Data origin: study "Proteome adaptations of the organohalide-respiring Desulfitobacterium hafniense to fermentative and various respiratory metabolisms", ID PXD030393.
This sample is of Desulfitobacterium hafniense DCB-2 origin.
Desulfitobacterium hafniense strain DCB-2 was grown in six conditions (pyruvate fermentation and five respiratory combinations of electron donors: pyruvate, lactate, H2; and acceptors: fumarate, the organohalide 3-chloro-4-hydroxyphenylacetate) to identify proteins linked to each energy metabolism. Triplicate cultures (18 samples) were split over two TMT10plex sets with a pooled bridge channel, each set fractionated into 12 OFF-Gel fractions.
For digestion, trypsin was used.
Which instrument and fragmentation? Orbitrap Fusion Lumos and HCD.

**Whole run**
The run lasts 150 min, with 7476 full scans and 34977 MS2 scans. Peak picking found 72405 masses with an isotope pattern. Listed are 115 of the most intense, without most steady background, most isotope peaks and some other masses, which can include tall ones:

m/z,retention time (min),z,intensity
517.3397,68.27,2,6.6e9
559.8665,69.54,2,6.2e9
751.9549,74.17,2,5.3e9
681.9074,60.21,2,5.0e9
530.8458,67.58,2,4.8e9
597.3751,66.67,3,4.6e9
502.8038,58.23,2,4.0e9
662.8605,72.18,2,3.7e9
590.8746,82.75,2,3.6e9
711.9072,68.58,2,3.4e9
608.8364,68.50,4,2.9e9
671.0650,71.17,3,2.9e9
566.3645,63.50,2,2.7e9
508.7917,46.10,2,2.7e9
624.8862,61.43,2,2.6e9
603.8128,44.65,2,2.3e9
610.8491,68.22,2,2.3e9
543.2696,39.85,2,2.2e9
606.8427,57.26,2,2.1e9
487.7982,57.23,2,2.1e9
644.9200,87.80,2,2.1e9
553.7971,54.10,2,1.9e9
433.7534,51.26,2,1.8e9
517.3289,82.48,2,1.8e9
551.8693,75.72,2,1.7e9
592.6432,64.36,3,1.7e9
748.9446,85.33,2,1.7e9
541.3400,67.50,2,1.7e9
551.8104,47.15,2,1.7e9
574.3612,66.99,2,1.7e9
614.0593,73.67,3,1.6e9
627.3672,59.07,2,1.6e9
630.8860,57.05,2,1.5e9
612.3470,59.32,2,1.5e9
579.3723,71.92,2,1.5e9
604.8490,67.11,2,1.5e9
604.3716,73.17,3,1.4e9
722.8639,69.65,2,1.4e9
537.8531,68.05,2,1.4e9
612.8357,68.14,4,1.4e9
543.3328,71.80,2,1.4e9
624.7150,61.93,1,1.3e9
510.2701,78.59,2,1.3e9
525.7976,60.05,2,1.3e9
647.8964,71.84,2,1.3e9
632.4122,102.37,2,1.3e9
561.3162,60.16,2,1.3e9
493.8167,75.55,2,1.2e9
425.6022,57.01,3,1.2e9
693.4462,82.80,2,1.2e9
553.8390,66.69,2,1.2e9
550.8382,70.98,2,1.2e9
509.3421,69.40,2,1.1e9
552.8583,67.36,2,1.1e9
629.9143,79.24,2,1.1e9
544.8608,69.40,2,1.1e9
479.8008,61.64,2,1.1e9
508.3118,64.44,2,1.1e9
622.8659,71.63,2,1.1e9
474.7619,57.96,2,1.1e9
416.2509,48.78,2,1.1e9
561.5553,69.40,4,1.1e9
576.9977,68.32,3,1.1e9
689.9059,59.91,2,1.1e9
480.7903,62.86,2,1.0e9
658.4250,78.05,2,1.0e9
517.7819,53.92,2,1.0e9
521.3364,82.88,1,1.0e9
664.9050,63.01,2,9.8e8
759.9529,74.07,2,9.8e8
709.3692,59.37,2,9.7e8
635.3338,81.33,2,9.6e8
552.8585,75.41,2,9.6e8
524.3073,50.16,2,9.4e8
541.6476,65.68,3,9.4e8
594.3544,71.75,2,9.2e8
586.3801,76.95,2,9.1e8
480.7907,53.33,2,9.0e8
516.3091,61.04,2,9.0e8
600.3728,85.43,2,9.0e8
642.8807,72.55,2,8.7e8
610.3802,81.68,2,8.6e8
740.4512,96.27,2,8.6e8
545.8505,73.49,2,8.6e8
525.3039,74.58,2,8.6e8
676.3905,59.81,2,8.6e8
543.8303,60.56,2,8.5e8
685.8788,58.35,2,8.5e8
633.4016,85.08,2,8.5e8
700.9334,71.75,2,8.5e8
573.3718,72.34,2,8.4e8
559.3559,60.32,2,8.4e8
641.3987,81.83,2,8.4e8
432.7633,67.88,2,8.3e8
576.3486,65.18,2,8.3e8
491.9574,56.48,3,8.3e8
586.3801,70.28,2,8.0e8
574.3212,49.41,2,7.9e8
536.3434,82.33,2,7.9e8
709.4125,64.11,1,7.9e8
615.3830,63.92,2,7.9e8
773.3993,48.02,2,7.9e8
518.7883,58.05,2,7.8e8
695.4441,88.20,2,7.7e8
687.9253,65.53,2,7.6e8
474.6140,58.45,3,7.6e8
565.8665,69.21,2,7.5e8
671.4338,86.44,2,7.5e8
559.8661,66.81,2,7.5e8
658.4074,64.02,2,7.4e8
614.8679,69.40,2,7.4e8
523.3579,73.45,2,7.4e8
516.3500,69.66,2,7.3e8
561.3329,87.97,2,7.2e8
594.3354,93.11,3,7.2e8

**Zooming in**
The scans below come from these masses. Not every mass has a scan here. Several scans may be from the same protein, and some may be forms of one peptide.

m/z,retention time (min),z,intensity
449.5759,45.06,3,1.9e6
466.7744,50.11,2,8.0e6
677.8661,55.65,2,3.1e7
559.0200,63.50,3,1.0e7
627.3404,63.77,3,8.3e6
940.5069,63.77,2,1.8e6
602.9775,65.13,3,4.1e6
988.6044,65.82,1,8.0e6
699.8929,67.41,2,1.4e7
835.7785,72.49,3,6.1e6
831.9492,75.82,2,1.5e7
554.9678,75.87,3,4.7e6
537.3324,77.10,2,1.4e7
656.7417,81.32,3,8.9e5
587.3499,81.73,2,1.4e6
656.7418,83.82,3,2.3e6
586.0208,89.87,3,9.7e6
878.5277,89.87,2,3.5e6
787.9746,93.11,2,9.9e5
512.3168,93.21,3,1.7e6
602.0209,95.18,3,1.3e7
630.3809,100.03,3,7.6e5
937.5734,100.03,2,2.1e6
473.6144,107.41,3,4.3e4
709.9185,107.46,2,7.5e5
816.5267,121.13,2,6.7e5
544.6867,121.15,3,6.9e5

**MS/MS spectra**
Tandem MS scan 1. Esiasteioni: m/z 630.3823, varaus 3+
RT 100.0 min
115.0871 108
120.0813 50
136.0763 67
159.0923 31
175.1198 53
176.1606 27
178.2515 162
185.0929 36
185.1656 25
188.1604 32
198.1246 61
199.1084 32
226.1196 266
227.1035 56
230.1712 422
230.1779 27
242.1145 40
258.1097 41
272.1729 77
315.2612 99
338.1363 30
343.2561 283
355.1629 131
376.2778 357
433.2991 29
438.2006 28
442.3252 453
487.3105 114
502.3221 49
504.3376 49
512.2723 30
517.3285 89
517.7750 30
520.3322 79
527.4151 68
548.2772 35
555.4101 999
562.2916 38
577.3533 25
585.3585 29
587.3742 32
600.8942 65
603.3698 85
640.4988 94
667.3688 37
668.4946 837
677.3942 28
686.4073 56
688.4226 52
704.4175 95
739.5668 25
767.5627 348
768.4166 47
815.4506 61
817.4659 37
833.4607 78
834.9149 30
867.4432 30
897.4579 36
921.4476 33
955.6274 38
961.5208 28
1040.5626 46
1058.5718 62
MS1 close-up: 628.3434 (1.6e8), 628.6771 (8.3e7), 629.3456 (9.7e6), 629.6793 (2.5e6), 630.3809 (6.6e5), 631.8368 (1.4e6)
First choice: [TMT6plex]-IVLIVPQETM[Dioxidation]QK[TMT6plex] - 0.90
Ions assigned: 198.1246 internal-PQ-CO, 226.1196 internal-PQ, 230.1712 intact tag, 258.1097 internal-QE, 315.2612 a1, 343.2561 b1, 355.1629 internal-PQE, 376.2778 y1, 442.3252 b2, 487.3105 y2-NH3, 504.3376 y2, 527.4151 a3, 555.4101 b3, 640.4988 a4, 667.3688 y3, 668.4946 b4, 739.5668 a5, 767.5627 b5, 768.4166 y4, 897.4579 y5

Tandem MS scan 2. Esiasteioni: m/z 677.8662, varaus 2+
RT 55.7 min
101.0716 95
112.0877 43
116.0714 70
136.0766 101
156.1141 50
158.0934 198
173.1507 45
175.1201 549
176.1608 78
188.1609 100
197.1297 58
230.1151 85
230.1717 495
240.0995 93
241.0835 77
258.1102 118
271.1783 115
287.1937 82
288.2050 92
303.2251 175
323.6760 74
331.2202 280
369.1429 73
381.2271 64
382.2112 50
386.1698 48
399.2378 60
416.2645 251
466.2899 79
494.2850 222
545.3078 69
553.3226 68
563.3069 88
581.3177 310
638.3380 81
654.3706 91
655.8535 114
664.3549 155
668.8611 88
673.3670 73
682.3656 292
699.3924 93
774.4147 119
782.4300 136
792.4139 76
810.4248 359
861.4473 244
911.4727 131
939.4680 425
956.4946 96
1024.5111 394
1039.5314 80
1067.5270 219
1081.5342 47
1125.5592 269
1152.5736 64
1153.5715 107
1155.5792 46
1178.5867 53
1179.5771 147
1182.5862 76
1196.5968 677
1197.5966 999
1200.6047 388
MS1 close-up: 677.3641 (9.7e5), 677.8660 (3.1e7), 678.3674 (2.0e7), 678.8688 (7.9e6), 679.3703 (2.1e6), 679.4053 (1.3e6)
First choice: [TMT6plex]-TYSTQEQLR - 0.99
Ions assigned: 101.0716 Q immonium, 112.0877 R-NH3 immonium, 136.0766 Y immonium, 158.0934 y1-NH3, 175.1201 y1, 230.1151 internal-TQ, 230.1717 intact tag, 240.0995 internal-QE-H2O, 258.1102 internal-QE, 271.1783 y2-NH3, 288.2050 y2, 303.2251 a1, 331.2202 b1, 386.1698 internal-QEQ, 399.2378 y3-NH3, 416.2645 y3, 466.2899 a2, 494.2850 b2, 545.3078 y4, 553.3226 a3, 563.3069 b3-H2O, 581.3177 b3, 654.3706 a4, 664.3549 b4-H2O, 668.8611 precursor-H2O++, 673.3670 y5, 682.3656 b4, 774.4147 y6, 782.4300 a5, 792.4139 b5-H2O, 810.4248 b5, 861.4473 y7, 911.4727 a6, 939.4680 b6, 1024.5111 y8, 1039.5314 a7, 1067.5270 b7

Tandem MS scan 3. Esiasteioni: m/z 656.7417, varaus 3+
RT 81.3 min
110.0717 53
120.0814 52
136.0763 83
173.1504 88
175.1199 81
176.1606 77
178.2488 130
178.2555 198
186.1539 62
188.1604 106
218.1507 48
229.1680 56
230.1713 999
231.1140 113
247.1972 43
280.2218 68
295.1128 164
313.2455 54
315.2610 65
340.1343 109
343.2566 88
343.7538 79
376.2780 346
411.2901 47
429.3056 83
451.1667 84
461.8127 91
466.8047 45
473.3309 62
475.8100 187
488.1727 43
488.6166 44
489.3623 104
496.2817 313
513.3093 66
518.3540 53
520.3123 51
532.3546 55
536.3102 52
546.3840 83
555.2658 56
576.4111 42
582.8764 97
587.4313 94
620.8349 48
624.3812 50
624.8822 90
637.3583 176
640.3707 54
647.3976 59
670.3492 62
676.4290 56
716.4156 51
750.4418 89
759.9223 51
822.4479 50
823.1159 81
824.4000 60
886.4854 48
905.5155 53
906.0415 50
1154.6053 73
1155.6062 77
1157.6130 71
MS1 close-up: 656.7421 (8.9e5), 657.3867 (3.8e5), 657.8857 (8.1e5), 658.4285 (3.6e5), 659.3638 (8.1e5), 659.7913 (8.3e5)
First choice: [TMT6plex]-K[TMT6plex]VYTITEEGLK[TMT6plex] - 0.99
Ions assigned: 136.0763 Y immonium, 230.1713 intact tag, 343.7538 b2++, 376.2780 y1, 466.8047 b4-H2O++, 475.8100 b4++, 489.3623 y2, 532.3546 b5++, 546.3840 y3, 582.8764 b6++, 587.4313 b1, 647.3976 b7++, 905.5155 y6

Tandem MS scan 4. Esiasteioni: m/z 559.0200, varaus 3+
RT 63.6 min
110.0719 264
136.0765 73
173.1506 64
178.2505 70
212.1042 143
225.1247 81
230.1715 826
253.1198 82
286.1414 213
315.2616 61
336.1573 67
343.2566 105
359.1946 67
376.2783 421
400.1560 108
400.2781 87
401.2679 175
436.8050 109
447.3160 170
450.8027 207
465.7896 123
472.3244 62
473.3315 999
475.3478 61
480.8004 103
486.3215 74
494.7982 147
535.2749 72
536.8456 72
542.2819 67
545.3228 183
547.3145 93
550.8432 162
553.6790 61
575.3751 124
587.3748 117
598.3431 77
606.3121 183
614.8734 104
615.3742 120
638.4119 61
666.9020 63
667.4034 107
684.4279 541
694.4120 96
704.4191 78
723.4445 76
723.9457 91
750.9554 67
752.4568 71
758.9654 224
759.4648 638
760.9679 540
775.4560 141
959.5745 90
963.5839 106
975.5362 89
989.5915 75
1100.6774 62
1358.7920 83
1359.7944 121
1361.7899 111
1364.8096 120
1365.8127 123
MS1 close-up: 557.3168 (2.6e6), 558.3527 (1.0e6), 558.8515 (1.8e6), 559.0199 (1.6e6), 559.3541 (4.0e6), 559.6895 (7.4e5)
First choice: [TMT6plex]-LK[TMT6plex]AEAEQAK[TMT6plex] - 0.99
Ions assigned: 230.1715 intact tag, 315.2616 a1, 343.2566 b1, 376.2783 y1, 447.3160 y2, 450.8027 b4++, 486.3215 b5++, 550.8432 b6++, 575.3751 y3, 614.8734 b7++, 615.3742 b7++ M+1, 666.9020 y8++, 704.4191 y4, 775.4560 y5, 975.5362 y7, 1100.6774 b6

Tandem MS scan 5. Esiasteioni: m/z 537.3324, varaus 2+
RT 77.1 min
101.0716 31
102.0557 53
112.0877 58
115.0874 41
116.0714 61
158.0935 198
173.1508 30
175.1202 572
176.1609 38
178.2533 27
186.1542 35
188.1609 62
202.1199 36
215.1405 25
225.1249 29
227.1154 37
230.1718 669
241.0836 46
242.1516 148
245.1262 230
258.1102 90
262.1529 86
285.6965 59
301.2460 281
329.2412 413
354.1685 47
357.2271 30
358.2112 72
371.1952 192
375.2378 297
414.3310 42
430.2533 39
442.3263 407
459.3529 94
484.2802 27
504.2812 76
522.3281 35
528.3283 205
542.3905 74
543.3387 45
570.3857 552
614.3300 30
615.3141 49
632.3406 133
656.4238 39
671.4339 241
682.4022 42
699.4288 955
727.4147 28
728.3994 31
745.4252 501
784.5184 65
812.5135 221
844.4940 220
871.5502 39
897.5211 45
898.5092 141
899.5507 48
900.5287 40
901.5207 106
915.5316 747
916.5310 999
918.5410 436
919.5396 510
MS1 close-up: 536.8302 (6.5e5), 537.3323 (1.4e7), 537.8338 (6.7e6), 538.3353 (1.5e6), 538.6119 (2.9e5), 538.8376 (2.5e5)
First choice: [TMT6plex]-VLQELSR - 0.99
Ions assigned: 101.0716 Q immonium, 102.0557 E immonium, 112.0877 R-NH3 immonium, 158.0935 y1-NH3, 175.1202 y1, 230.1718 intact tag, 242.1516 internal-LQ, 245.1262 y2-NH3, 258.1102 internal-QE, 262.1529 y2, 301.2460 a1, 329.2412 b1, 357.2271 y3-H2O, 358.2112 y3-NH3, 371.1952 internal-LQE, 375.2378 y3, 414.3310 a2, 442.3263 b2, 484.2802 internal-LQEL, 504.2812 y4, 528.3283 precursor-H2O++, 542.3905 a3, 570.3857 b3, 614.3300 y5-H2O, 615.3141 y5-NH3, 632.3406 y5, 671.4339 a4, 682.4022 b4-NH3, 699.4288 b4, 727.4147 y6-H2O, 728.3994 y6-NH3, 745.4252 y6, 784.5184 a5, 812.5135 b5, 871.5502 a6, 899.5507 b6

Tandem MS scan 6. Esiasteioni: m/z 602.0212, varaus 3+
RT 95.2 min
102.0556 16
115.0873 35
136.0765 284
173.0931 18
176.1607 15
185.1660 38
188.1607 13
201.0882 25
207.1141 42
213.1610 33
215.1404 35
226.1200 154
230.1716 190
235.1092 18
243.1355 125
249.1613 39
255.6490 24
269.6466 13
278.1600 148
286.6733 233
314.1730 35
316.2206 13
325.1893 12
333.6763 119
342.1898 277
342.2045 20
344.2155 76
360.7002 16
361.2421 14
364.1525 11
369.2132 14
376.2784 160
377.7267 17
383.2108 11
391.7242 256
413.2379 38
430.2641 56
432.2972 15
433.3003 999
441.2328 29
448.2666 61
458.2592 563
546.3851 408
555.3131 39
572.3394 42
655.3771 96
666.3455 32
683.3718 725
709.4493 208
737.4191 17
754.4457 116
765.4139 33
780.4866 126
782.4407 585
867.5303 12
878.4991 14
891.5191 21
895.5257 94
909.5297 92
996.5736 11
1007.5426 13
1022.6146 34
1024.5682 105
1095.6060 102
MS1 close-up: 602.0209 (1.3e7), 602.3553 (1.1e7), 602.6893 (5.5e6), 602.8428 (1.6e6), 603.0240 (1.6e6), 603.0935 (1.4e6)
First choice: [TMT6plex]-NNPQVIEAYLGK[TMT6plex] - 0.99
Ions assigned: 102.0556 E immonium, 136.0765 Y immonium, 173.0931 internal-EA-CO, 185.1660 internal-VI-CO, 201.0882 internal-EA, 207.1141 internal-AY-CO, 213.1610 internal-VI, 215.1404 internal-IE-CO, 226.1200 internal-PQ, 230.1716 intact tag, 235.1092 internal-AY, 243.1355 internal-IE, 314.1730 internal-IEA, 316.2206 a1, 325.1893 internal-PQV, 342.2045 internal-VIE, 344.2155 b1, 364.1525 internal-EAY, 376.2784 y1, 430.2641 a2, 433.3003 y2, 441.2328 b2-NH3, 458.2592 b2, 546.3851 y3, 555.3131 b3, 655.3771 a4, 666.3455 b4-NH3, 683.3718 b4, 709.4493 y4, 754.4457 a5, 765.4139 b5-NH3, 780.4866 y5, 782.4407 b5, 867.5303 a6, 878.4991 b6-NH3, 891.5191 y6-H2O, 895.5257 b6, 909.5297 y6, 996.5736 a7, 1007.5426 b7-NH3, 1022.6146 y7, 1024.5682 b7, 1095.6060 b8

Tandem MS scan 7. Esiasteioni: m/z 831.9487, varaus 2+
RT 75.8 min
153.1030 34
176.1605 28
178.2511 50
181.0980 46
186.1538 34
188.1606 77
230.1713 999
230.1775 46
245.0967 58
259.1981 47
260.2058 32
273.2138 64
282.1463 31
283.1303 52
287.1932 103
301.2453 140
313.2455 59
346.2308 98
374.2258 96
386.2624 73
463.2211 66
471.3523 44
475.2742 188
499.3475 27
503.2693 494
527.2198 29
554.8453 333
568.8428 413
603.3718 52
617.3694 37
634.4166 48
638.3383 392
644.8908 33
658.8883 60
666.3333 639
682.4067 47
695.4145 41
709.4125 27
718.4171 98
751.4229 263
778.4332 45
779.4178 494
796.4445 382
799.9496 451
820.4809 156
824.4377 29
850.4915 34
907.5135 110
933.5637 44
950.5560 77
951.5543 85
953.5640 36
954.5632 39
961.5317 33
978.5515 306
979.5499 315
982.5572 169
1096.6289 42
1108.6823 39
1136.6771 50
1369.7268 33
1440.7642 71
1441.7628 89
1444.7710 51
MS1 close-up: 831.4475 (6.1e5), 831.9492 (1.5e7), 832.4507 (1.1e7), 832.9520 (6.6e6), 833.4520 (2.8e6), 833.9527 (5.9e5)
First choice: [TMT6plex]-GSEYLK[TMT6plex]PM[Oxidation]TY - 0.99
Ions assigned: 230.1713 intact tag, 259.1981 a1, 283.1303 y2, 287.1932 b1, 346.2308 a2, 374.2258 b2, 463.2211 y4-CH4SO, 475.2742 a3, 503.2693 b3, 527.2198 y4, 568.8428 b6++, 617.3694 b7++, 634.4166 internal-YLK[TMT6plex], 638.3383 a4, 666.3333 b4, 751.4229 a5, 779.4178 b5, 799.9496 precursor-CH4SO++, 820.4809 y5-CH4SO, 933.5637 y6-CH4SO, 979.5499 y6-H2O, 1096.6289 y7-CH4SO, 1108.6823 a6, 1136.6771 b6

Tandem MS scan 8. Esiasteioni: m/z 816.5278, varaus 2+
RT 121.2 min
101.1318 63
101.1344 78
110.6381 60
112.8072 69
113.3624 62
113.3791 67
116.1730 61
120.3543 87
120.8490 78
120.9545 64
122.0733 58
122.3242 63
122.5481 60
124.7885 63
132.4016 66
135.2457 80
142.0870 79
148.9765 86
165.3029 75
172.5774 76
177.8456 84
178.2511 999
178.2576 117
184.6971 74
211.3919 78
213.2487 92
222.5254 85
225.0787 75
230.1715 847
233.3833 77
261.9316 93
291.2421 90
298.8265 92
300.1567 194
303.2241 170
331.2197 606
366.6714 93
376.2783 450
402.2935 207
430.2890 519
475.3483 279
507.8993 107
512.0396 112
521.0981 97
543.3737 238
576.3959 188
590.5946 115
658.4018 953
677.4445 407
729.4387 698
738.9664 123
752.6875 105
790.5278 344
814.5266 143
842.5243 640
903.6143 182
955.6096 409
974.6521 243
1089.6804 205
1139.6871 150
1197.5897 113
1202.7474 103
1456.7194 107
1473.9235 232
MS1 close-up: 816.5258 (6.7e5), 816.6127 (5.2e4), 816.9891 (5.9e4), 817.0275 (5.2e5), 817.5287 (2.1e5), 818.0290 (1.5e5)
First choice: [TMT6plex]-TVIDALLTTVK[TMT6plex] - 0.99
Ions assigned: 230.1715 intact tag, 300.1567 internal-IDA, 303.2241 a1, 331.2197 b1, 376.2783 y1, 402.2935 a2, 430.2890 b2, 475.3483 y2, 543.3737 b3, 576.3959 y3, 658.4018 b4, 677.4445 y4, 729.4387 b5, 790.5278 y5, 814.5266 a6, 842.5243 b6, 903.6143 y6, 955.6096 b7, 974.6521 y7, 1089.6804 y8, 1139.6871 b9-H2O

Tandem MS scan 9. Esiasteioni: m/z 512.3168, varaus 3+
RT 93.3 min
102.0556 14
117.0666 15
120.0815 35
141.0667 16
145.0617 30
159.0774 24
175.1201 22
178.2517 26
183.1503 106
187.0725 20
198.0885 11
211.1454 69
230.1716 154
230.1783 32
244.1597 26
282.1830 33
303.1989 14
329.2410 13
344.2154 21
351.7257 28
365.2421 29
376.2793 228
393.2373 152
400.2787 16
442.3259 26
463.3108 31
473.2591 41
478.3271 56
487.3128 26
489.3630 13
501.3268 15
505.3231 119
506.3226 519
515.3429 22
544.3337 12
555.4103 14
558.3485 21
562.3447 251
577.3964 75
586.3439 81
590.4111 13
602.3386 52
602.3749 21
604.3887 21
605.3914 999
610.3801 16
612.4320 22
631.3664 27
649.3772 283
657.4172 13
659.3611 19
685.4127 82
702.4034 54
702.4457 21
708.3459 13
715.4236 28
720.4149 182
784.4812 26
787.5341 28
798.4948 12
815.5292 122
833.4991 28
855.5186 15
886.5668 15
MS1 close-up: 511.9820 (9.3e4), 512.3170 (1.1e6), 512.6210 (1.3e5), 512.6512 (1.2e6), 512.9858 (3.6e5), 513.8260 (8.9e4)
First choice: [TMT6plex]-YLVPLASGEK[TMT6plex] - 0.99
Ions assigned: 102.0556 E immonium, 117.0666 internal-SG-CO, 141.0667 internal-AS-H2O, 145.0617 internal-SG, 159.0774 internal-AS, 183.1503 internal-PL-CO, 187.0725 internal-GE, 211.1454 internal-PL, 230.1716 intact tag, 244.1597 y2-H2O++, 282.1830 internal-PLA, 365.2421 a1, 376.2793 y1, 393.2373 b1, 478.3271 a2, 487.3128 y2-H2O, 505.3231 y2, 506.3226 b2, 544.3337 y3-H2O, 562.3447 y3, 577.3964 a3, 605.3914 b3, 631.3664 y4-H2O, 649.3772 y4, 702.4034 y5-H2O, 702.4457 b4, 720.4149 y5, 787.5341 a5, 815.5292 b5, 833.4991 y6, 886.5668 b6

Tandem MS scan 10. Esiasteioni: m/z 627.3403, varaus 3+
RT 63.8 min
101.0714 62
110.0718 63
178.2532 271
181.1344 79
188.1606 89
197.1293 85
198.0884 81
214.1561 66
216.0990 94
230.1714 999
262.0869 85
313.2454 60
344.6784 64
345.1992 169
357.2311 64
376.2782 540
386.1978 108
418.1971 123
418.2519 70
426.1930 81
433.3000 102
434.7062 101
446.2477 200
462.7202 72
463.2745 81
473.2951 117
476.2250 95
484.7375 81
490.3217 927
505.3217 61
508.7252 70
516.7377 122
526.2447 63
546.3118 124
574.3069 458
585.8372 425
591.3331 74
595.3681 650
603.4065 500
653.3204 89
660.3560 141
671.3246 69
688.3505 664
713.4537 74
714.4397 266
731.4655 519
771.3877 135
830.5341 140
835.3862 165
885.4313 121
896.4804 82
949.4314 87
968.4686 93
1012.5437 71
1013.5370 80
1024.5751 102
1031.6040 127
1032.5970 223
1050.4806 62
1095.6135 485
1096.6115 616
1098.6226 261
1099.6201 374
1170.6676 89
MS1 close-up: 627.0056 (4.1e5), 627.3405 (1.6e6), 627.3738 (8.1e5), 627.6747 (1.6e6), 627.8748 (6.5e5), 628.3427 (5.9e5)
First choice: [TMT6plex]-DTQNM[Oxidation]NTVQINK[TMT6plex] - 0.99
Ions assigned: 101.0714 Q immonium, 230.1714 intact tag, 345.1992 b1, 376.2782 y1, 418.2519 a2, 446.2477 b2, 473.2951 y2-NH3, 490.3217 y2, 546.3118 a3, 574.3069 b3, 603.4065 y3, 660.3560 a4, 671.3246 b4-NH3, 688.3505 b4, 713.4537 y4-H2O, 714.4397 y4-NH3, 731.4655 y4, 771.3877 b5-CH4SO, 830.5341 y5, 835.3862 b5, 885.4313 b6-CH4SO, 949.4314 b6, 1050.4806 b7

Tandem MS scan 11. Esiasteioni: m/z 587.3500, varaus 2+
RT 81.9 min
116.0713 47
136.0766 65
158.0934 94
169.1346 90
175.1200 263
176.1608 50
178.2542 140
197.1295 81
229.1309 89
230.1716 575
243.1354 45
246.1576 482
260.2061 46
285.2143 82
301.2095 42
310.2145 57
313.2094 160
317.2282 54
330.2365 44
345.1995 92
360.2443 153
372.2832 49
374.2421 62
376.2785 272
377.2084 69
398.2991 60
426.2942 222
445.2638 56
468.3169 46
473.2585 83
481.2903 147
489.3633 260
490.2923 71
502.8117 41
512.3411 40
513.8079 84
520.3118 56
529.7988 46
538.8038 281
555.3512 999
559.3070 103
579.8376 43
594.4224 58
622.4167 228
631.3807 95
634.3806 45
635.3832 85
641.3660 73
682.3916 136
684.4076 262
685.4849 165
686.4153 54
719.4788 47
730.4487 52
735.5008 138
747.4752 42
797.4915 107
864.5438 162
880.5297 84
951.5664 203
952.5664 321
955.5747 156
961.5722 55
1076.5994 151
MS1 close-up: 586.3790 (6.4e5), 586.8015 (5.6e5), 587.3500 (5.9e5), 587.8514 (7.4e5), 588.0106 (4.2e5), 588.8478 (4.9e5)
First choice: [TMT6plex]-M[Oxidation]LPVLEAR - 0.99
Ions assigned: 158.0934 y1-NH3, 175.1200 y1, 229.1309 y2-NH3, 230.1716 intact tag, 246.1576 y2, 377.2084 b1, 426.2942 b2-CH4SO, 490.2923 b2, 555.3512 precursor-CH4SO++, 622.4167 b4-CH4SO, 684.4076 y6, 686.4153 b4, 735.5008 b5-CH4SO, 797.4915 y7, 864.5438 b6-CH4SO

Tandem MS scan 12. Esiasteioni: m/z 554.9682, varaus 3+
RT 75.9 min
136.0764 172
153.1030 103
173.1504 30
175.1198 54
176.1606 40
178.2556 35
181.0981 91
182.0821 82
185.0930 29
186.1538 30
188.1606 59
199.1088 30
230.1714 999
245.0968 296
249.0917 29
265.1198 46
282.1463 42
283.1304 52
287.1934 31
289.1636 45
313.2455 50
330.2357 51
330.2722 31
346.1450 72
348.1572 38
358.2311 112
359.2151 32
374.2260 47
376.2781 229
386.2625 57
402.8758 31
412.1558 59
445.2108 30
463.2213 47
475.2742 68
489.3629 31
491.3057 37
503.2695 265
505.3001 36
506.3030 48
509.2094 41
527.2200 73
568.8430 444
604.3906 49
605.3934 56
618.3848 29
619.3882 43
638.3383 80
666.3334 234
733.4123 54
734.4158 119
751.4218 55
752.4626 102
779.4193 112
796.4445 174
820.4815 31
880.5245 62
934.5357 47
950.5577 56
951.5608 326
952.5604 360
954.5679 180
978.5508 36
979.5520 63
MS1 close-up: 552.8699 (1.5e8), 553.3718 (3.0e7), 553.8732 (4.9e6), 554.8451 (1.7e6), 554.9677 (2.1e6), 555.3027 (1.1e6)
The same neutral mass as scan 7, at another charge and at about the same time. The peaks in common include that scan's b1, b2, b3, b4, b5, b6++, y2 and y4.
First choice: [TMT6plex]-GSEYLK[TMT6plex]PM[Oxidation]TY - 0.95
Ions assigned: 136.0764 Y immonium, 182.0821 y1, 230.1714 intact tag, 265.1198 y2-H2O, 283.1304 y2, 287.1934 b1, 346.1450 internal-PM[Oxidation]T, 374.2260 b2, 412.1558 y3-H2O, 463.2213 y4-CH4SO, 475.2742 a3, 503.2695 b3, 509.2094 y4-H2O, 527.2200 y4, 568.8430 b6++, 638.3383 a4, 666.3334 b4, 751.4218 a5, 779.4193 b5, 820.4815 y5-CH4SO, 979.5520 y6-H2O

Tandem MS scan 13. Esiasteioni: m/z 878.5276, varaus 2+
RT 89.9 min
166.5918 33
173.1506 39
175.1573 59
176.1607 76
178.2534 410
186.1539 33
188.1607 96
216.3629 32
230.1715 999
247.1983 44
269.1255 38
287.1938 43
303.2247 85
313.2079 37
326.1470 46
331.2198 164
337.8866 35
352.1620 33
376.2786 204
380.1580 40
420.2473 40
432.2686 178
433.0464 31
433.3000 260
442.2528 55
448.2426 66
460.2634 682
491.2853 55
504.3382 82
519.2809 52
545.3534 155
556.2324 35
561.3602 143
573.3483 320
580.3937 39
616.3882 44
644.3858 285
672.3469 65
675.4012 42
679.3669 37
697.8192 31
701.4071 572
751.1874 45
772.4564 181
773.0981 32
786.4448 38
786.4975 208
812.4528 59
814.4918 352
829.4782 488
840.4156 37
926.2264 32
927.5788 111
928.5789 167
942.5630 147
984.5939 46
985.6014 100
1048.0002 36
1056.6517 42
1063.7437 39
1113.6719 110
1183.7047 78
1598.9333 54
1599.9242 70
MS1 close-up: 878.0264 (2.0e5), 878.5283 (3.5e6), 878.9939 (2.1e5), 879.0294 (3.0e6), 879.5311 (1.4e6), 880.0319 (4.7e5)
First choice: [TMT6plex]-TEIAGLIGPNGAGK[TMT6plex] - 0.99
Ions assigned: 230.1715 intact tag, 269.1255 internal-GPN, 303.2247 a1, 326.1470 internal-GPNG, 331.2198 b1, 376.2786 y1, 432.2686 a2, 433.3000 y2, 442.2528 b2-H2O, 460.2634 b2, 504.3382 y3, 545.3534 a3, 561.3602 y4, 573.3483 b3, 616.3882 a4, 644.3858 b4, 675.4012 y5, 701.4071 b5, 772.4564 y6, 786.4975 a6, 812.4528 y7-NH3, 814.4918 b6, 829.4782 y7, 927.5788 b7, 942.5630 y8, 984.5939 b8, 1183.7047 y11

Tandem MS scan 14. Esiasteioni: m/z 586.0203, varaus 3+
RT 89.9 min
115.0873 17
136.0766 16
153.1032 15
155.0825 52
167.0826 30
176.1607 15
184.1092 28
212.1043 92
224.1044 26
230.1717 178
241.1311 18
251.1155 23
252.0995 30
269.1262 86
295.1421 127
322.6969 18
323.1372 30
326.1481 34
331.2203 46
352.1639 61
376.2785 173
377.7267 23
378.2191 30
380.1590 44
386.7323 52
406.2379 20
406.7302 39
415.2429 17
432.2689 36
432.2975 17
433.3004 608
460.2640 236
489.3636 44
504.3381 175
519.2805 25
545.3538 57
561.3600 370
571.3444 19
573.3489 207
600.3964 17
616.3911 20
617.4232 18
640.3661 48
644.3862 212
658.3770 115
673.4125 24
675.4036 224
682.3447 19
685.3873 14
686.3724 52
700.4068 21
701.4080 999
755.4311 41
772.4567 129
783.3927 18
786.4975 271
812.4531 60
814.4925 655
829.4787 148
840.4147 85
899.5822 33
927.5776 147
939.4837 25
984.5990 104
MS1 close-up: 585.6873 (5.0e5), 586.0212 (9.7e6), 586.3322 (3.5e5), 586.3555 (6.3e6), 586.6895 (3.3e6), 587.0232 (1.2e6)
Same neutral mass as scan 13, in a different charge state and at about the same time. Shared peaks include that scan's b8, y1, y2, y3, y4, y5, y6 and y7.
First choice: [TMT6plex]-TEIAGLIGPNGAGK[TMT6plex] - 0.99
Ions assigned: 155.0825 internal-GP, 184.1092 internal-PN-CO, 212.1043 internal-PN, 230.1717 intact tag, 269.1262 internal-GPN, 326.1481 internal-GPNG, 331.2203 b1, 376.2785 y1, 378.2191 y6-NH3++, 386.7323 y6++, 406.7302 y7-NH3++, 415.2429 y7++, 432.2689 a2, 433.3004 y2, 460.2640 b2, 504.3381 y3, 545.3538 a3, 561.3600 y4, 573.3489 b3, 616.3911 a4, 644.3862 b4, 658.3770 y5-NH3, 673.4125 a5, 675.4036 y5, 701.4080 b5, 755.4311 y6-NH3, 772.4567 y6, 786.4975 a6, 812.4531 y7-NH3, 814.4925 b6, 829.4787 y7, 899.5822 a7, 927.5776 b7, 984.5990 b8

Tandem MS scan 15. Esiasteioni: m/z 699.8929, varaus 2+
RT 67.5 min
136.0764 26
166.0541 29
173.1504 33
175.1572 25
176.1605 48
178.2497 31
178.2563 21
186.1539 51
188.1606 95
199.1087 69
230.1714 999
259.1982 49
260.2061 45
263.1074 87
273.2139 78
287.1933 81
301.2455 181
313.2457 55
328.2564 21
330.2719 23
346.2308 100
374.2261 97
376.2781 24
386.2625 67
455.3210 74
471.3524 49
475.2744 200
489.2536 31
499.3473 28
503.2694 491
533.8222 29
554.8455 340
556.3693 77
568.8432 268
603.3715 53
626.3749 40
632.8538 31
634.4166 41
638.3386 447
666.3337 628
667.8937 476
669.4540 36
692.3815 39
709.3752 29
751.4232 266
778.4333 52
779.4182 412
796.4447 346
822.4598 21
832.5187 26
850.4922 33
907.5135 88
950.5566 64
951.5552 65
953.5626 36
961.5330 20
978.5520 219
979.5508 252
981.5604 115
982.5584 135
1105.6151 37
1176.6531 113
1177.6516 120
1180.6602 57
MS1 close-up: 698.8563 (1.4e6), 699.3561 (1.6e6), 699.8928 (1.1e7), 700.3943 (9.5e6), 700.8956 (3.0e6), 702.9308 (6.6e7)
Against scan 12, the neutral mass is about 264.11 Da lighter. Recurring here: scan 12's b1, b2, b3, b4, b5 and b6++. Shifted by that mass: that scan's y4 to 263.1074 (y2 here).
First choice: [TMT6plex]-GSEYLK[TMT6plex]PM[Oxidation] - 0.80 or [TMT6plex]-GSEYLK[TMT6plex]P[Oxidation]M - 0.20
Too few site-determining ions to place the modification firmly.
Ions assigned (best match): 136.0764 Y immonium, 166.0541 y1, 199.1087 y2-CH4SO, 230.1714 intact tag, 259.1982 a1, 263.1074 y2, 287.1933 b1, 346.2308 a2, 374.2261 b2, 475.2744 a3, 503.2694 b3, 556.3693 y3-CH4SO, 568.8432 b6++, 634.4166 internal-YLK[TMT6plex], 638.3386 a4, 666.3337 b4, 667.8937 precursor-CH4SO++, 669.4540 y4-CH4SO, 751.4232 a5, 779.4182 b5, 832.5187 y5-CH4SO

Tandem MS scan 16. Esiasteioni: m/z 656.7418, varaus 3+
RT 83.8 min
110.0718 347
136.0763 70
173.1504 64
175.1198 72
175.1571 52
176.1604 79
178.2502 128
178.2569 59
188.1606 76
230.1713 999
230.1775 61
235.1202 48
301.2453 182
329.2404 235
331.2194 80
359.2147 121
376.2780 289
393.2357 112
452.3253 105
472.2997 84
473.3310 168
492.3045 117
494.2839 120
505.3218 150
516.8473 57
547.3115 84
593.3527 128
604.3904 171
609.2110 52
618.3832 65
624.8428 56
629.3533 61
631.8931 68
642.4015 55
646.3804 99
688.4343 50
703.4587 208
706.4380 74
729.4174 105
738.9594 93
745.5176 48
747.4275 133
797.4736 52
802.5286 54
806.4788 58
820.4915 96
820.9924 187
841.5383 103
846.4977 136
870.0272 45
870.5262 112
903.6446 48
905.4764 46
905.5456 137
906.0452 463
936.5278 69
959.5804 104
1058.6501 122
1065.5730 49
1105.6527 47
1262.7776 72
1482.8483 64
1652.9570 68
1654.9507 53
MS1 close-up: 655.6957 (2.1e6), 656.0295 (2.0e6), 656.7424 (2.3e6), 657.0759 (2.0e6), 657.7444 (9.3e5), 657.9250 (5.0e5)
First choice: [TMT6plex]-VYTITEEGLK[TMT6plex]K[TMT6plex] - 0.99
Ions assigned: 136.0763 Y immonium, 230.1713 intact tag, 301.2453 a1, 329.2404 b1, 376.2780 y1, 452.3253 y4++, 492.3045 b2, 516.8473 y5++, 593.3527 b3, 631.8931 y7++, 688.4343 y8++, 706.4380 b4, 738.9594 y9++, 820.4915 y10++, 820.9924 y10++ M+1, 903.6446 y4, 936.5278 b6, 1065.5730 b7, 1262.7776 y7

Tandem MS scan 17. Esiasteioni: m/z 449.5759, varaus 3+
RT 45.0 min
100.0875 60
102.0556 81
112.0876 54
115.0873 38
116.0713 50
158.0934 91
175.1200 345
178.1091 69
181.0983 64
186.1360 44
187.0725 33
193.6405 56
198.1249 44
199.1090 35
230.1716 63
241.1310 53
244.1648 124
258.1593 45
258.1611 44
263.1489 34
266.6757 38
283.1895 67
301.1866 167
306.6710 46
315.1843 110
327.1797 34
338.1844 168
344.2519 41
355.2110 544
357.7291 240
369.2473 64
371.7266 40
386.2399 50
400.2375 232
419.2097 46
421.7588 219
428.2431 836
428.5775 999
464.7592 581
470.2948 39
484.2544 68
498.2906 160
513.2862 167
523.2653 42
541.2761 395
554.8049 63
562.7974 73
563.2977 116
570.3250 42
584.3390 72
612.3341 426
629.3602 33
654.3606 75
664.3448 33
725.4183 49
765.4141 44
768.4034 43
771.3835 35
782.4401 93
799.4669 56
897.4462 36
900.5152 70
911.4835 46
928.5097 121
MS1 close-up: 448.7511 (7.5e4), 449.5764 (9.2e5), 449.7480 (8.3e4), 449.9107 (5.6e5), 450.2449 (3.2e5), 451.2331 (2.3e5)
First choice: [TMT6plex]-RENLGEPM[Oxidation]R - 0.99
Ions assigned: 102.0556 E immonium, 112.0876 R-NH3 immonium, 158.0934 y1-NH3, 175.1200 y1, 193.6405 b1++, 230.1716 intact tag, 258.1593 y2-CH4SO, 258.1611 b2++, 306.6710 b3-NH3++, 315.1843 b3++, 355.2110 y3-CH4SO, 371.7266 b4++, 400.2375 b5++, 419.2097 y3, 428.2431 precursor-CH4SO+++, 428.5775 precursor-CH4SO+++ M+1, 464.7592 b6++, 484.2544 y4-CH4SO, 498.2906 b2-NH3, 513.2862 b7++, 541.2761 y5-CH4SO, 612.3341 b3-NH3, 629.3602 b3, 654.3606 y6-CH4SO, 725.4183 b4-NH3, 768.4034 y7-CH4SO, 782.4401 b5-NH3, 799.4669 b5, 897.4462 y8-CH4SO, 900.5152 a6, 911.4835 b6-NH3, 928.5097 b6

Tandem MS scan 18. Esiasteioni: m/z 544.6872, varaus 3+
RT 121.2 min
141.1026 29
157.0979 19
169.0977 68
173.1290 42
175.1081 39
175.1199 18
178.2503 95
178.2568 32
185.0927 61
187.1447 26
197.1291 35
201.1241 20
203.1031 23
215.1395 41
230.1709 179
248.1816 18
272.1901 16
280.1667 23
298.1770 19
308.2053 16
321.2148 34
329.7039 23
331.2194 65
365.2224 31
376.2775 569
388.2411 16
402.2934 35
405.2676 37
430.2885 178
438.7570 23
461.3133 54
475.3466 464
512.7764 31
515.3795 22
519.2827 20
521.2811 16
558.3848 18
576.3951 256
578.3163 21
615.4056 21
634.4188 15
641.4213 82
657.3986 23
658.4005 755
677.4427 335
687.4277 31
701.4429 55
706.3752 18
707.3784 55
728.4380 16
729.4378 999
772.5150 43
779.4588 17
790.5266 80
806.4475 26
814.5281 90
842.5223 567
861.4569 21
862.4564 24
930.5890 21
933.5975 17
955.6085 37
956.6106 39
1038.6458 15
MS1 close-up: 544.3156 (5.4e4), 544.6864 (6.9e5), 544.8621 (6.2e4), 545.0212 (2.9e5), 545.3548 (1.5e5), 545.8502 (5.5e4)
Same neutral mass as scan 8, in a different charge state and at about the same time. The peaks in common include that scan's b5, b6, b7, y1, y2, y3, y4 and y5.
First choice: [TMT6plex]-TVIDALLTTVK[TMT6plex] - 0.99
Ions assigned: 173.1290 internal-TV-CO, 175.1081 internal-TT-CO, 185.0927 internal-TT-H2O, 187.1447 internal-LT-CO, 197.1291 internal-LT-H2O, 201.1241 internal-TV, 203.1031 internal-TT, 215.1395 internal-LT, 230.1709 intact tag, 331.2194 b1, 376.2775 y1, 402.2934 a2, 430.2885 b2, 475.3466 y2, 515.3795 a3, 558.3848 y3-H2O, 576.3951 y3, 658.4005 b4, 677.4427 y4, 701.4429 a5, 729.4378 b5, 772.5150 y5-H2O, 790.5266 y5, 814.5281 a6, 842.5223 b6, 955.6085 b7, 956.6106 b7 M+1, 1038.6458 b8-H2O

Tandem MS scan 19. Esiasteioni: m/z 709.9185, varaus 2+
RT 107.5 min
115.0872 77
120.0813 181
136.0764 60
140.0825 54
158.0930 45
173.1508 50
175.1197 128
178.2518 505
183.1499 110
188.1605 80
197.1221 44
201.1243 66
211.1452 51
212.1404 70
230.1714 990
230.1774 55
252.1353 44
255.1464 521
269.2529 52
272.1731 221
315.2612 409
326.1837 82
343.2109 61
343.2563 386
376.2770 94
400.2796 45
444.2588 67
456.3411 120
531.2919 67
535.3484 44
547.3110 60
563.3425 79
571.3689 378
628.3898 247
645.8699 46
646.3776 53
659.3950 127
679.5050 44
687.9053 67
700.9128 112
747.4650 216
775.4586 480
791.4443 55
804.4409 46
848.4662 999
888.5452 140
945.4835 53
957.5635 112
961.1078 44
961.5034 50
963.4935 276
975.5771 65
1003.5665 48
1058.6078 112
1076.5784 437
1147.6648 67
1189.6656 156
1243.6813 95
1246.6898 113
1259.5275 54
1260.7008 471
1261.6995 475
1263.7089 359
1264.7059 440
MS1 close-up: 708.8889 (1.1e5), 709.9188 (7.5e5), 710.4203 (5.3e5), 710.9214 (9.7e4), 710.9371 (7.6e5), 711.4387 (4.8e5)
First choice: [TMT6plex]-ILDGFLSTAPR - 0.99
Ions assigned: 120.0813 F immonium, 158.0930 y1-NH3, 175.1197 y1, 201.1243 internal-LS, 230.1714 intact tag, 255.1464 y2-NH3, 272.1731 y2, 315.2612 a1, 326.1837 y3-NH3, 343.2109 y3, 343.2563 b1, 444.2588 y4, 456.3411 b2, 531.2919 y5, 571.3689 b3, 628.3898 b4, 700.9128 precursor-H2O++, 747.4650 a5, 775.4586 b5, 791.4443 y7, 848.4662 y8, 888.5452 b6, 945.4835 y9-H2O, 957.5635 b7-H2O, 963.4935 y9, 975.5771 b7, 1058.6078 b8-H2O, 1076.5784 y10, 1147.6648 b9

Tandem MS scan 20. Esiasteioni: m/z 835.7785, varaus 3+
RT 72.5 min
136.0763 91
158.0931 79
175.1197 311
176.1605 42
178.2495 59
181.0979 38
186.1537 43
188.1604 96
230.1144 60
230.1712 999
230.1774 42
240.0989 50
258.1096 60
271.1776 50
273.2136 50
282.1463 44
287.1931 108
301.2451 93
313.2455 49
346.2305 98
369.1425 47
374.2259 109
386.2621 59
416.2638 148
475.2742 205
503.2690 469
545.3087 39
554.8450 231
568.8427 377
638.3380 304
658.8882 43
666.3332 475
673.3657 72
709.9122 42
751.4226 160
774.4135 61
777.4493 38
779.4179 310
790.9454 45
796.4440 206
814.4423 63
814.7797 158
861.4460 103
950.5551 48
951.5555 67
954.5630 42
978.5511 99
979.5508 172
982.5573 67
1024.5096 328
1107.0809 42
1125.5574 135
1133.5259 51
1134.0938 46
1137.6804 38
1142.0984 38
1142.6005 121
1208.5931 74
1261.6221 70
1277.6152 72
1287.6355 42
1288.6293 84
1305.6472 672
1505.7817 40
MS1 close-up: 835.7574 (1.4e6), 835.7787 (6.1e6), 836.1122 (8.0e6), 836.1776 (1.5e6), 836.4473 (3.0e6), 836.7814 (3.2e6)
Relative to scan 7, the neutral mass is about 842.43 Da heavier. The peaks in common include scan 7's b1, b2, b3, b4, b5 and b6++. Shifted by that mass: that scan's y2 to 1125.5574 (y9 here).
First choice: [TMT6plex]-GSEYLK[TMT6plex]PM[Oxidation]TYSTQEQLR - 0.99
Ions assigned: 136.0763 Y immonium, 158.0931 y1-NH3, 175.1197 y1, 230.1144 internal-TQ, 230.1712 intact tag, 240.0989 internal-QE-H2O, 258.1096 internal-QE, 271.1776 y2-NH3, 287.1931 b1, 346.2305 a2, 374.2259 b2, 416.2638 y3, 475.2742 a3, 503.2690 b3, 545.3087 y4, 568.8427 b6++, 638.3380 a4, 666.3332 b4, 673.3657 y5, 751.4226 a5, 774.4135 y6, 779.4179 b5, 814.4423 precursor-CH4SO+++, 814.7797 precursor-CH4SO+++ M+1, 861.4460 y7, 1024.5096 y8, 1125.5574 y9, 1208.5931 y10-CH4SO, 1305.6472 y11-CH4SO

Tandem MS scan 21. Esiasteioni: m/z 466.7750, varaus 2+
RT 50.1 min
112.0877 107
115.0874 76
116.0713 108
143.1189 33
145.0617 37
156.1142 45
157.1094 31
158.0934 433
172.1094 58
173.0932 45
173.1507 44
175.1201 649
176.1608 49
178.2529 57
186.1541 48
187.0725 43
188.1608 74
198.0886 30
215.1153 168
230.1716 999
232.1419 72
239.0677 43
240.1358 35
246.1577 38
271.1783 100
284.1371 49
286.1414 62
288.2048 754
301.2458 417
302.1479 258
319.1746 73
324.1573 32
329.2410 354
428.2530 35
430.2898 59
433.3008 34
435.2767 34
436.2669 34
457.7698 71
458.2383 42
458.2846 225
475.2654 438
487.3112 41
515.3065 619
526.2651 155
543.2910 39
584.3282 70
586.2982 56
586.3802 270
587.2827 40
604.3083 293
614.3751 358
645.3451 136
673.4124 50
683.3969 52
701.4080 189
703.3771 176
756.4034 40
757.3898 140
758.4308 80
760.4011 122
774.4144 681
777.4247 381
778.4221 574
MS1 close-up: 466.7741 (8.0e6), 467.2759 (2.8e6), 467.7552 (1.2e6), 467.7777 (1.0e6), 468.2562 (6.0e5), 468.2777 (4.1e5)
First choice: [TMT6plex]-VEGVSGR - 0.99
Ions assigned: 112.0877 R-NH3 immonium, 145.0617 internal-SG, 157.1094 y1-H2O, 158.0934 y1-NH3, 175.1201 y1, 187.0725 internal-EG, 215.1153 y2-NH3, 230.1716 intact tag, 232.1419 y2, 286.1414 internal-EGV, 301.2458 a1, 302.1479 y3-NH3, 319.1746 y3, 329.2410 b1, 430.2898 a2, 457.7698 precursor-H2O++, 458.2383 y5-NH3, 458.2846 b2, 475.2654 y5, 487.3112 a3, 515.3065 b3, 586.2982 y6-H2O, 586.3802 a4, 587.2827 y6-NH3, 604.3083 y6, 614.3751 b4, 673.4124 a5, 683.3969 b5-H2O, 701.4080 b5, 758.4308 b6

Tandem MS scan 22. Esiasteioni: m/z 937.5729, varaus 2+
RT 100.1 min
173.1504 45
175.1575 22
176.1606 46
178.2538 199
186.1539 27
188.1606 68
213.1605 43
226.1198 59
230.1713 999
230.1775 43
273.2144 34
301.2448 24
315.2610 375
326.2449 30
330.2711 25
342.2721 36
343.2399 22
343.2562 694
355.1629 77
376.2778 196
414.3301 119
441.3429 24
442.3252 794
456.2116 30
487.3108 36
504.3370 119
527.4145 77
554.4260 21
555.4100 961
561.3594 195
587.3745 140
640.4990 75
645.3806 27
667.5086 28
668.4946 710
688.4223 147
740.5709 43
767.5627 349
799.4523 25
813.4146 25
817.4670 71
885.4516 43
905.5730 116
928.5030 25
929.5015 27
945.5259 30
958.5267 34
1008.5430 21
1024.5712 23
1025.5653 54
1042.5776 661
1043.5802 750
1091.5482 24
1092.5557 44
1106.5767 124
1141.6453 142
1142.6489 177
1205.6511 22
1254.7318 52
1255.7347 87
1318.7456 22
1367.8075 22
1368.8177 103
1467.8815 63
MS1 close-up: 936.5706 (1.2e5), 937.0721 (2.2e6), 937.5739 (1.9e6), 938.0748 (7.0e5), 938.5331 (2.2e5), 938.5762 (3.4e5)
First choice: [TMT6plex]-IVLIVPQETM[Oxidation]QK[TMT6plex] at M+1 - 0.95
Ions assigned: 213.1605 internal-VL, 226.1198 internal-PQ, 230.1713 intact tag, 315.2610 a1, 326.2449 internal-VLI, 343.2562 b1, 355.1629 internal-PQE, 376.2778 y1, 414.3301 a2, 442.3252 b2, 456.2116 internal-PQET, 487.3108 y2-NH3, 504.3370 y2, 527.4145 a3, 555.4100 b3, 587.3745 y3-CH4SO, 640.4990 a4, 668.4946 b4, 688.4223 y4-CH4SO, 767.5627 b5, 817.4670 y5-CH4SO, 945.5259 y6-CH4SO, 1042.5776 y7-CH4SO, 1043.5802 y7-CH4SO M+1, 1106.5767 y7, 1141.6453 y8-CH4SO, 1142.6489 y8-CH4SO M+1, 1205.6511 y8, 1254.7318 y9-CH4SO, 1255.7347 y9-CH4SO M+1

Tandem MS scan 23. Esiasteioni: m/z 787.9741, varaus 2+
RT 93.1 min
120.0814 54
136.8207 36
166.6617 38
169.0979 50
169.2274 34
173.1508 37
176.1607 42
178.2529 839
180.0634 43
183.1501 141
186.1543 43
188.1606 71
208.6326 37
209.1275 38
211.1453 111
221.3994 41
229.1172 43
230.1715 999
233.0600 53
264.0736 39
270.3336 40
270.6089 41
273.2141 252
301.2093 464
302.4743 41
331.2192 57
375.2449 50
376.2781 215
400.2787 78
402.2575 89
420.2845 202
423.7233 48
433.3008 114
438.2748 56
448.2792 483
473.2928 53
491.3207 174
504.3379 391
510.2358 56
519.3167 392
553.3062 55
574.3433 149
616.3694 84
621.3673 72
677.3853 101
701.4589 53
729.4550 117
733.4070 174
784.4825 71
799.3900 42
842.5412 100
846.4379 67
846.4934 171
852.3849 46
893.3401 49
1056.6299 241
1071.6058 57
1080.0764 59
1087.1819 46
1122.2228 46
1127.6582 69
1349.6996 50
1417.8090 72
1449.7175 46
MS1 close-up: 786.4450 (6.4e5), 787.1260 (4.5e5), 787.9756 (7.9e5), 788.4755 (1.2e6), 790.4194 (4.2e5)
First choice: [TMT6plex]-AFAPIINDAGK[TMT6plex] - 0.99
Ions assigned: 120.0814 F immonium, 169.0979 internal-AP, 183.1501 internal-PI-CO, 211.1453 internal-PI, 230.1715 intact tag, 273.2141 a1, 301.2093 b1, 376.2781 y1, 420.2845 a2, 433.3008 y2, 438.2748 internal-PIIN, 448.2792 b2, 491.3207 a3, 504.3379 y3, 519.3167 b3, 616.3694 b4, 701.4589 a5, 729.4550 b5, 733.4070 y5, 842.5412 b6, 846.4934 y6, 1056.6299 y8, 1071.6058 b8

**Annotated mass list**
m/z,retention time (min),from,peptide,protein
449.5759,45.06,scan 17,[TMT6plex]-RENLGEPM[Oxidation]R,UDP-N-acetylglucosamine 2-epimerase (non-hydrolyzing) (B8FZ65)
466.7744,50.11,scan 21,[TMT6plex]-VEGVSGR,histidine kinase (B8G182)
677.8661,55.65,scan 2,[TMT6plex]-TYSTQEQLR,Binding-protein-dependent transport systems inner membrane component (B8FZY1)
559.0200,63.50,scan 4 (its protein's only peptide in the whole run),[TMT6plex]-LK[TMT6plex]AEAEQAK[TMT6plex],Peptidase M23 (B8FYY3) (rests on one peptide)
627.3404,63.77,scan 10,[TMT6plex]-DTQNM[Oxidation]NTVQINK[TMT6plex],ABC transporter related (B8G0I1)
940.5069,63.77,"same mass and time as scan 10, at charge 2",[TMT6plex]-DTQNM[Oxidation]NTVQINK[TMT6plex],ABC transporter related (B8G0I1)
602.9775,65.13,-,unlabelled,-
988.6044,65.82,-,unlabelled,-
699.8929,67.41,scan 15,[TMT6plex]-GSEYLK[TMT6plex]PM[Oxidation] (site uncertain),Binding-protein-dependent transport systems inner membrane component (B8FZY1)
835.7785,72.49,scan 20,[TMT6plex]-GSEYLK[TMT6plex]PM[Oxidation]TYSTQEQLR,Binding-protein-dependent transport systems inner membrane component (B8FZY1)
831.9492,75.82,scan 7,[TMT6plex]-GSEYLK[TMT6plex]PM[Oxidation]TY,Binding-protein-dependent transport systems inner membrane component (B8FZY1)
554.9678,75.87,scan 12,[TMT6plex]-GSEYLK[TMT6plex]PM[Oxidation]TY,Binding-protein-dependent transport systems inner membrane component (B8FZY1)
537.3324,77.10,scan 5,[TMT6plex]-VLQELSR,UDP-N-acetylglucosamine 2-epimerase (non-hydrolyzing) (B8FZ65)
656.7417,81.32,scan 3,[TMT6plex]-K[TMT6plex]VYTITEEGLK[TMT6plex],"Transcriptional regulator, PadR-like family (B8FX15)"
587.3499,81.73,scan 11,[TMT6plex]-M[Oxidation]LPVLEAR,ABC transporter related (B8G0I1)
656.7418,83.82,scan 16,[TMT6plex]-VYTITEEGLK[TMT6plex]K[TMT6plex],"Transcriptional regulator, PadR-like family (B8FX15)"
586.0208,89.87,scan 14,[TMT6plex]-TEIAGLIGPNGAGK[TMT6plex],ABC transporter related (B8G0I1)
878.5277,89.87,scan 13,[TMT6plex]-TEIAGLIGPNGAGK[TMT6plex],ABC transporter related (B8G0I1)
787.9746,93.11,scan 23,[TMT6plex]-AFAPIINDAGK[TMT6plex],histidine kinase (B8G182)
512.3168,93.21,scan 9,[TMT6plex]-YLVPLASGEK[TMT6plex],Acyl-CoA dehydrogenase domain protein (B8FXG7)
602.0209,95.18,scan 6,[TMT6plex]-NNPQVIEAYLGK[TMT6plex],ABC transporter related (B8G0I1)
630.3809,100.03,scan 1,[TMT6plex]-IVLIVPQETM[Dioxidation]QK[TMT6plex],"Transcriptional regulator, PadR-like family (B8FX15)"
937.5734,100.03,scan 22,[TMT6plex]-IVLIVPQETM[Oxidation]QK[TMT6plex] at M+1,"Transcriptional regulator, PadR-like family (B8FX15)"
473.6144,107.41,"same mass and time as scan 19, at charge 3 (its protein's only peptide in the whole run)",[TMT6plex]-ILDGFLSTAPR,Amidohydrolase 2 (B8FQI4) (rests on one peptide)
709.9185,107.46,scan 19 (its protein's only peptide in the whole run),[TMT6plex]-ILDGFLSTAPR,Amidohydrolase 2 (B8FQI4) (rests on one peptide)
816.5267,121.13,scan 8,[TMT6plex]-TVIDALLTTVK[TMT6plex],UDP-N-acetylglucosamine 2-epimerase (non-hydrolyzing) (B8FZ65)
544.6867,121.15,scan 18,[TMT6plex]-TVIDALLTTVK[TMT6plex],UDP-N-acetylglucosamine 2-epimerase (non-hydrolyzing) (B8FZ65)

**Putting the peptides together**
- Scans 1, 3, 16 and 22: 3 peptides of Transcriptional regulator, PadR-like family (Dhaf_0838, B8FX15). These scans cover residues 67-78 and 263-274 of its 305 residues.
- Scans 2, 7, 12, 15 and 20: 4 peptides of Binding-protein-dependent transport systems inner membrane component (Dhaf_3019, B8FZY1). These scans cover residues 81-97 of its 347 residues.
- Scans 5, 8, 17 and 18: 3 peptides of UDP-N-acetylglucosamine 2-epimerase (non-hydrolyzing) (Dhaf_4822, B8FZ65). These scans cover residues 174-184, 214-222 and 331-337 of its 374 residues.
- Scans 6, 10, 11, 13 and 14: 4 peptides of ABC transporter related (Dhaf_4923, B8G0I1). These scans cover residues 8-15, 37-50, 74-85 and 249-260 of its 264 residues.
- Scans 21 and 23: 2 peptides of histidine kinase (Dhaf_1240, B8G182). These scans cover residues 128-134 and 138-148 of its 541 residues.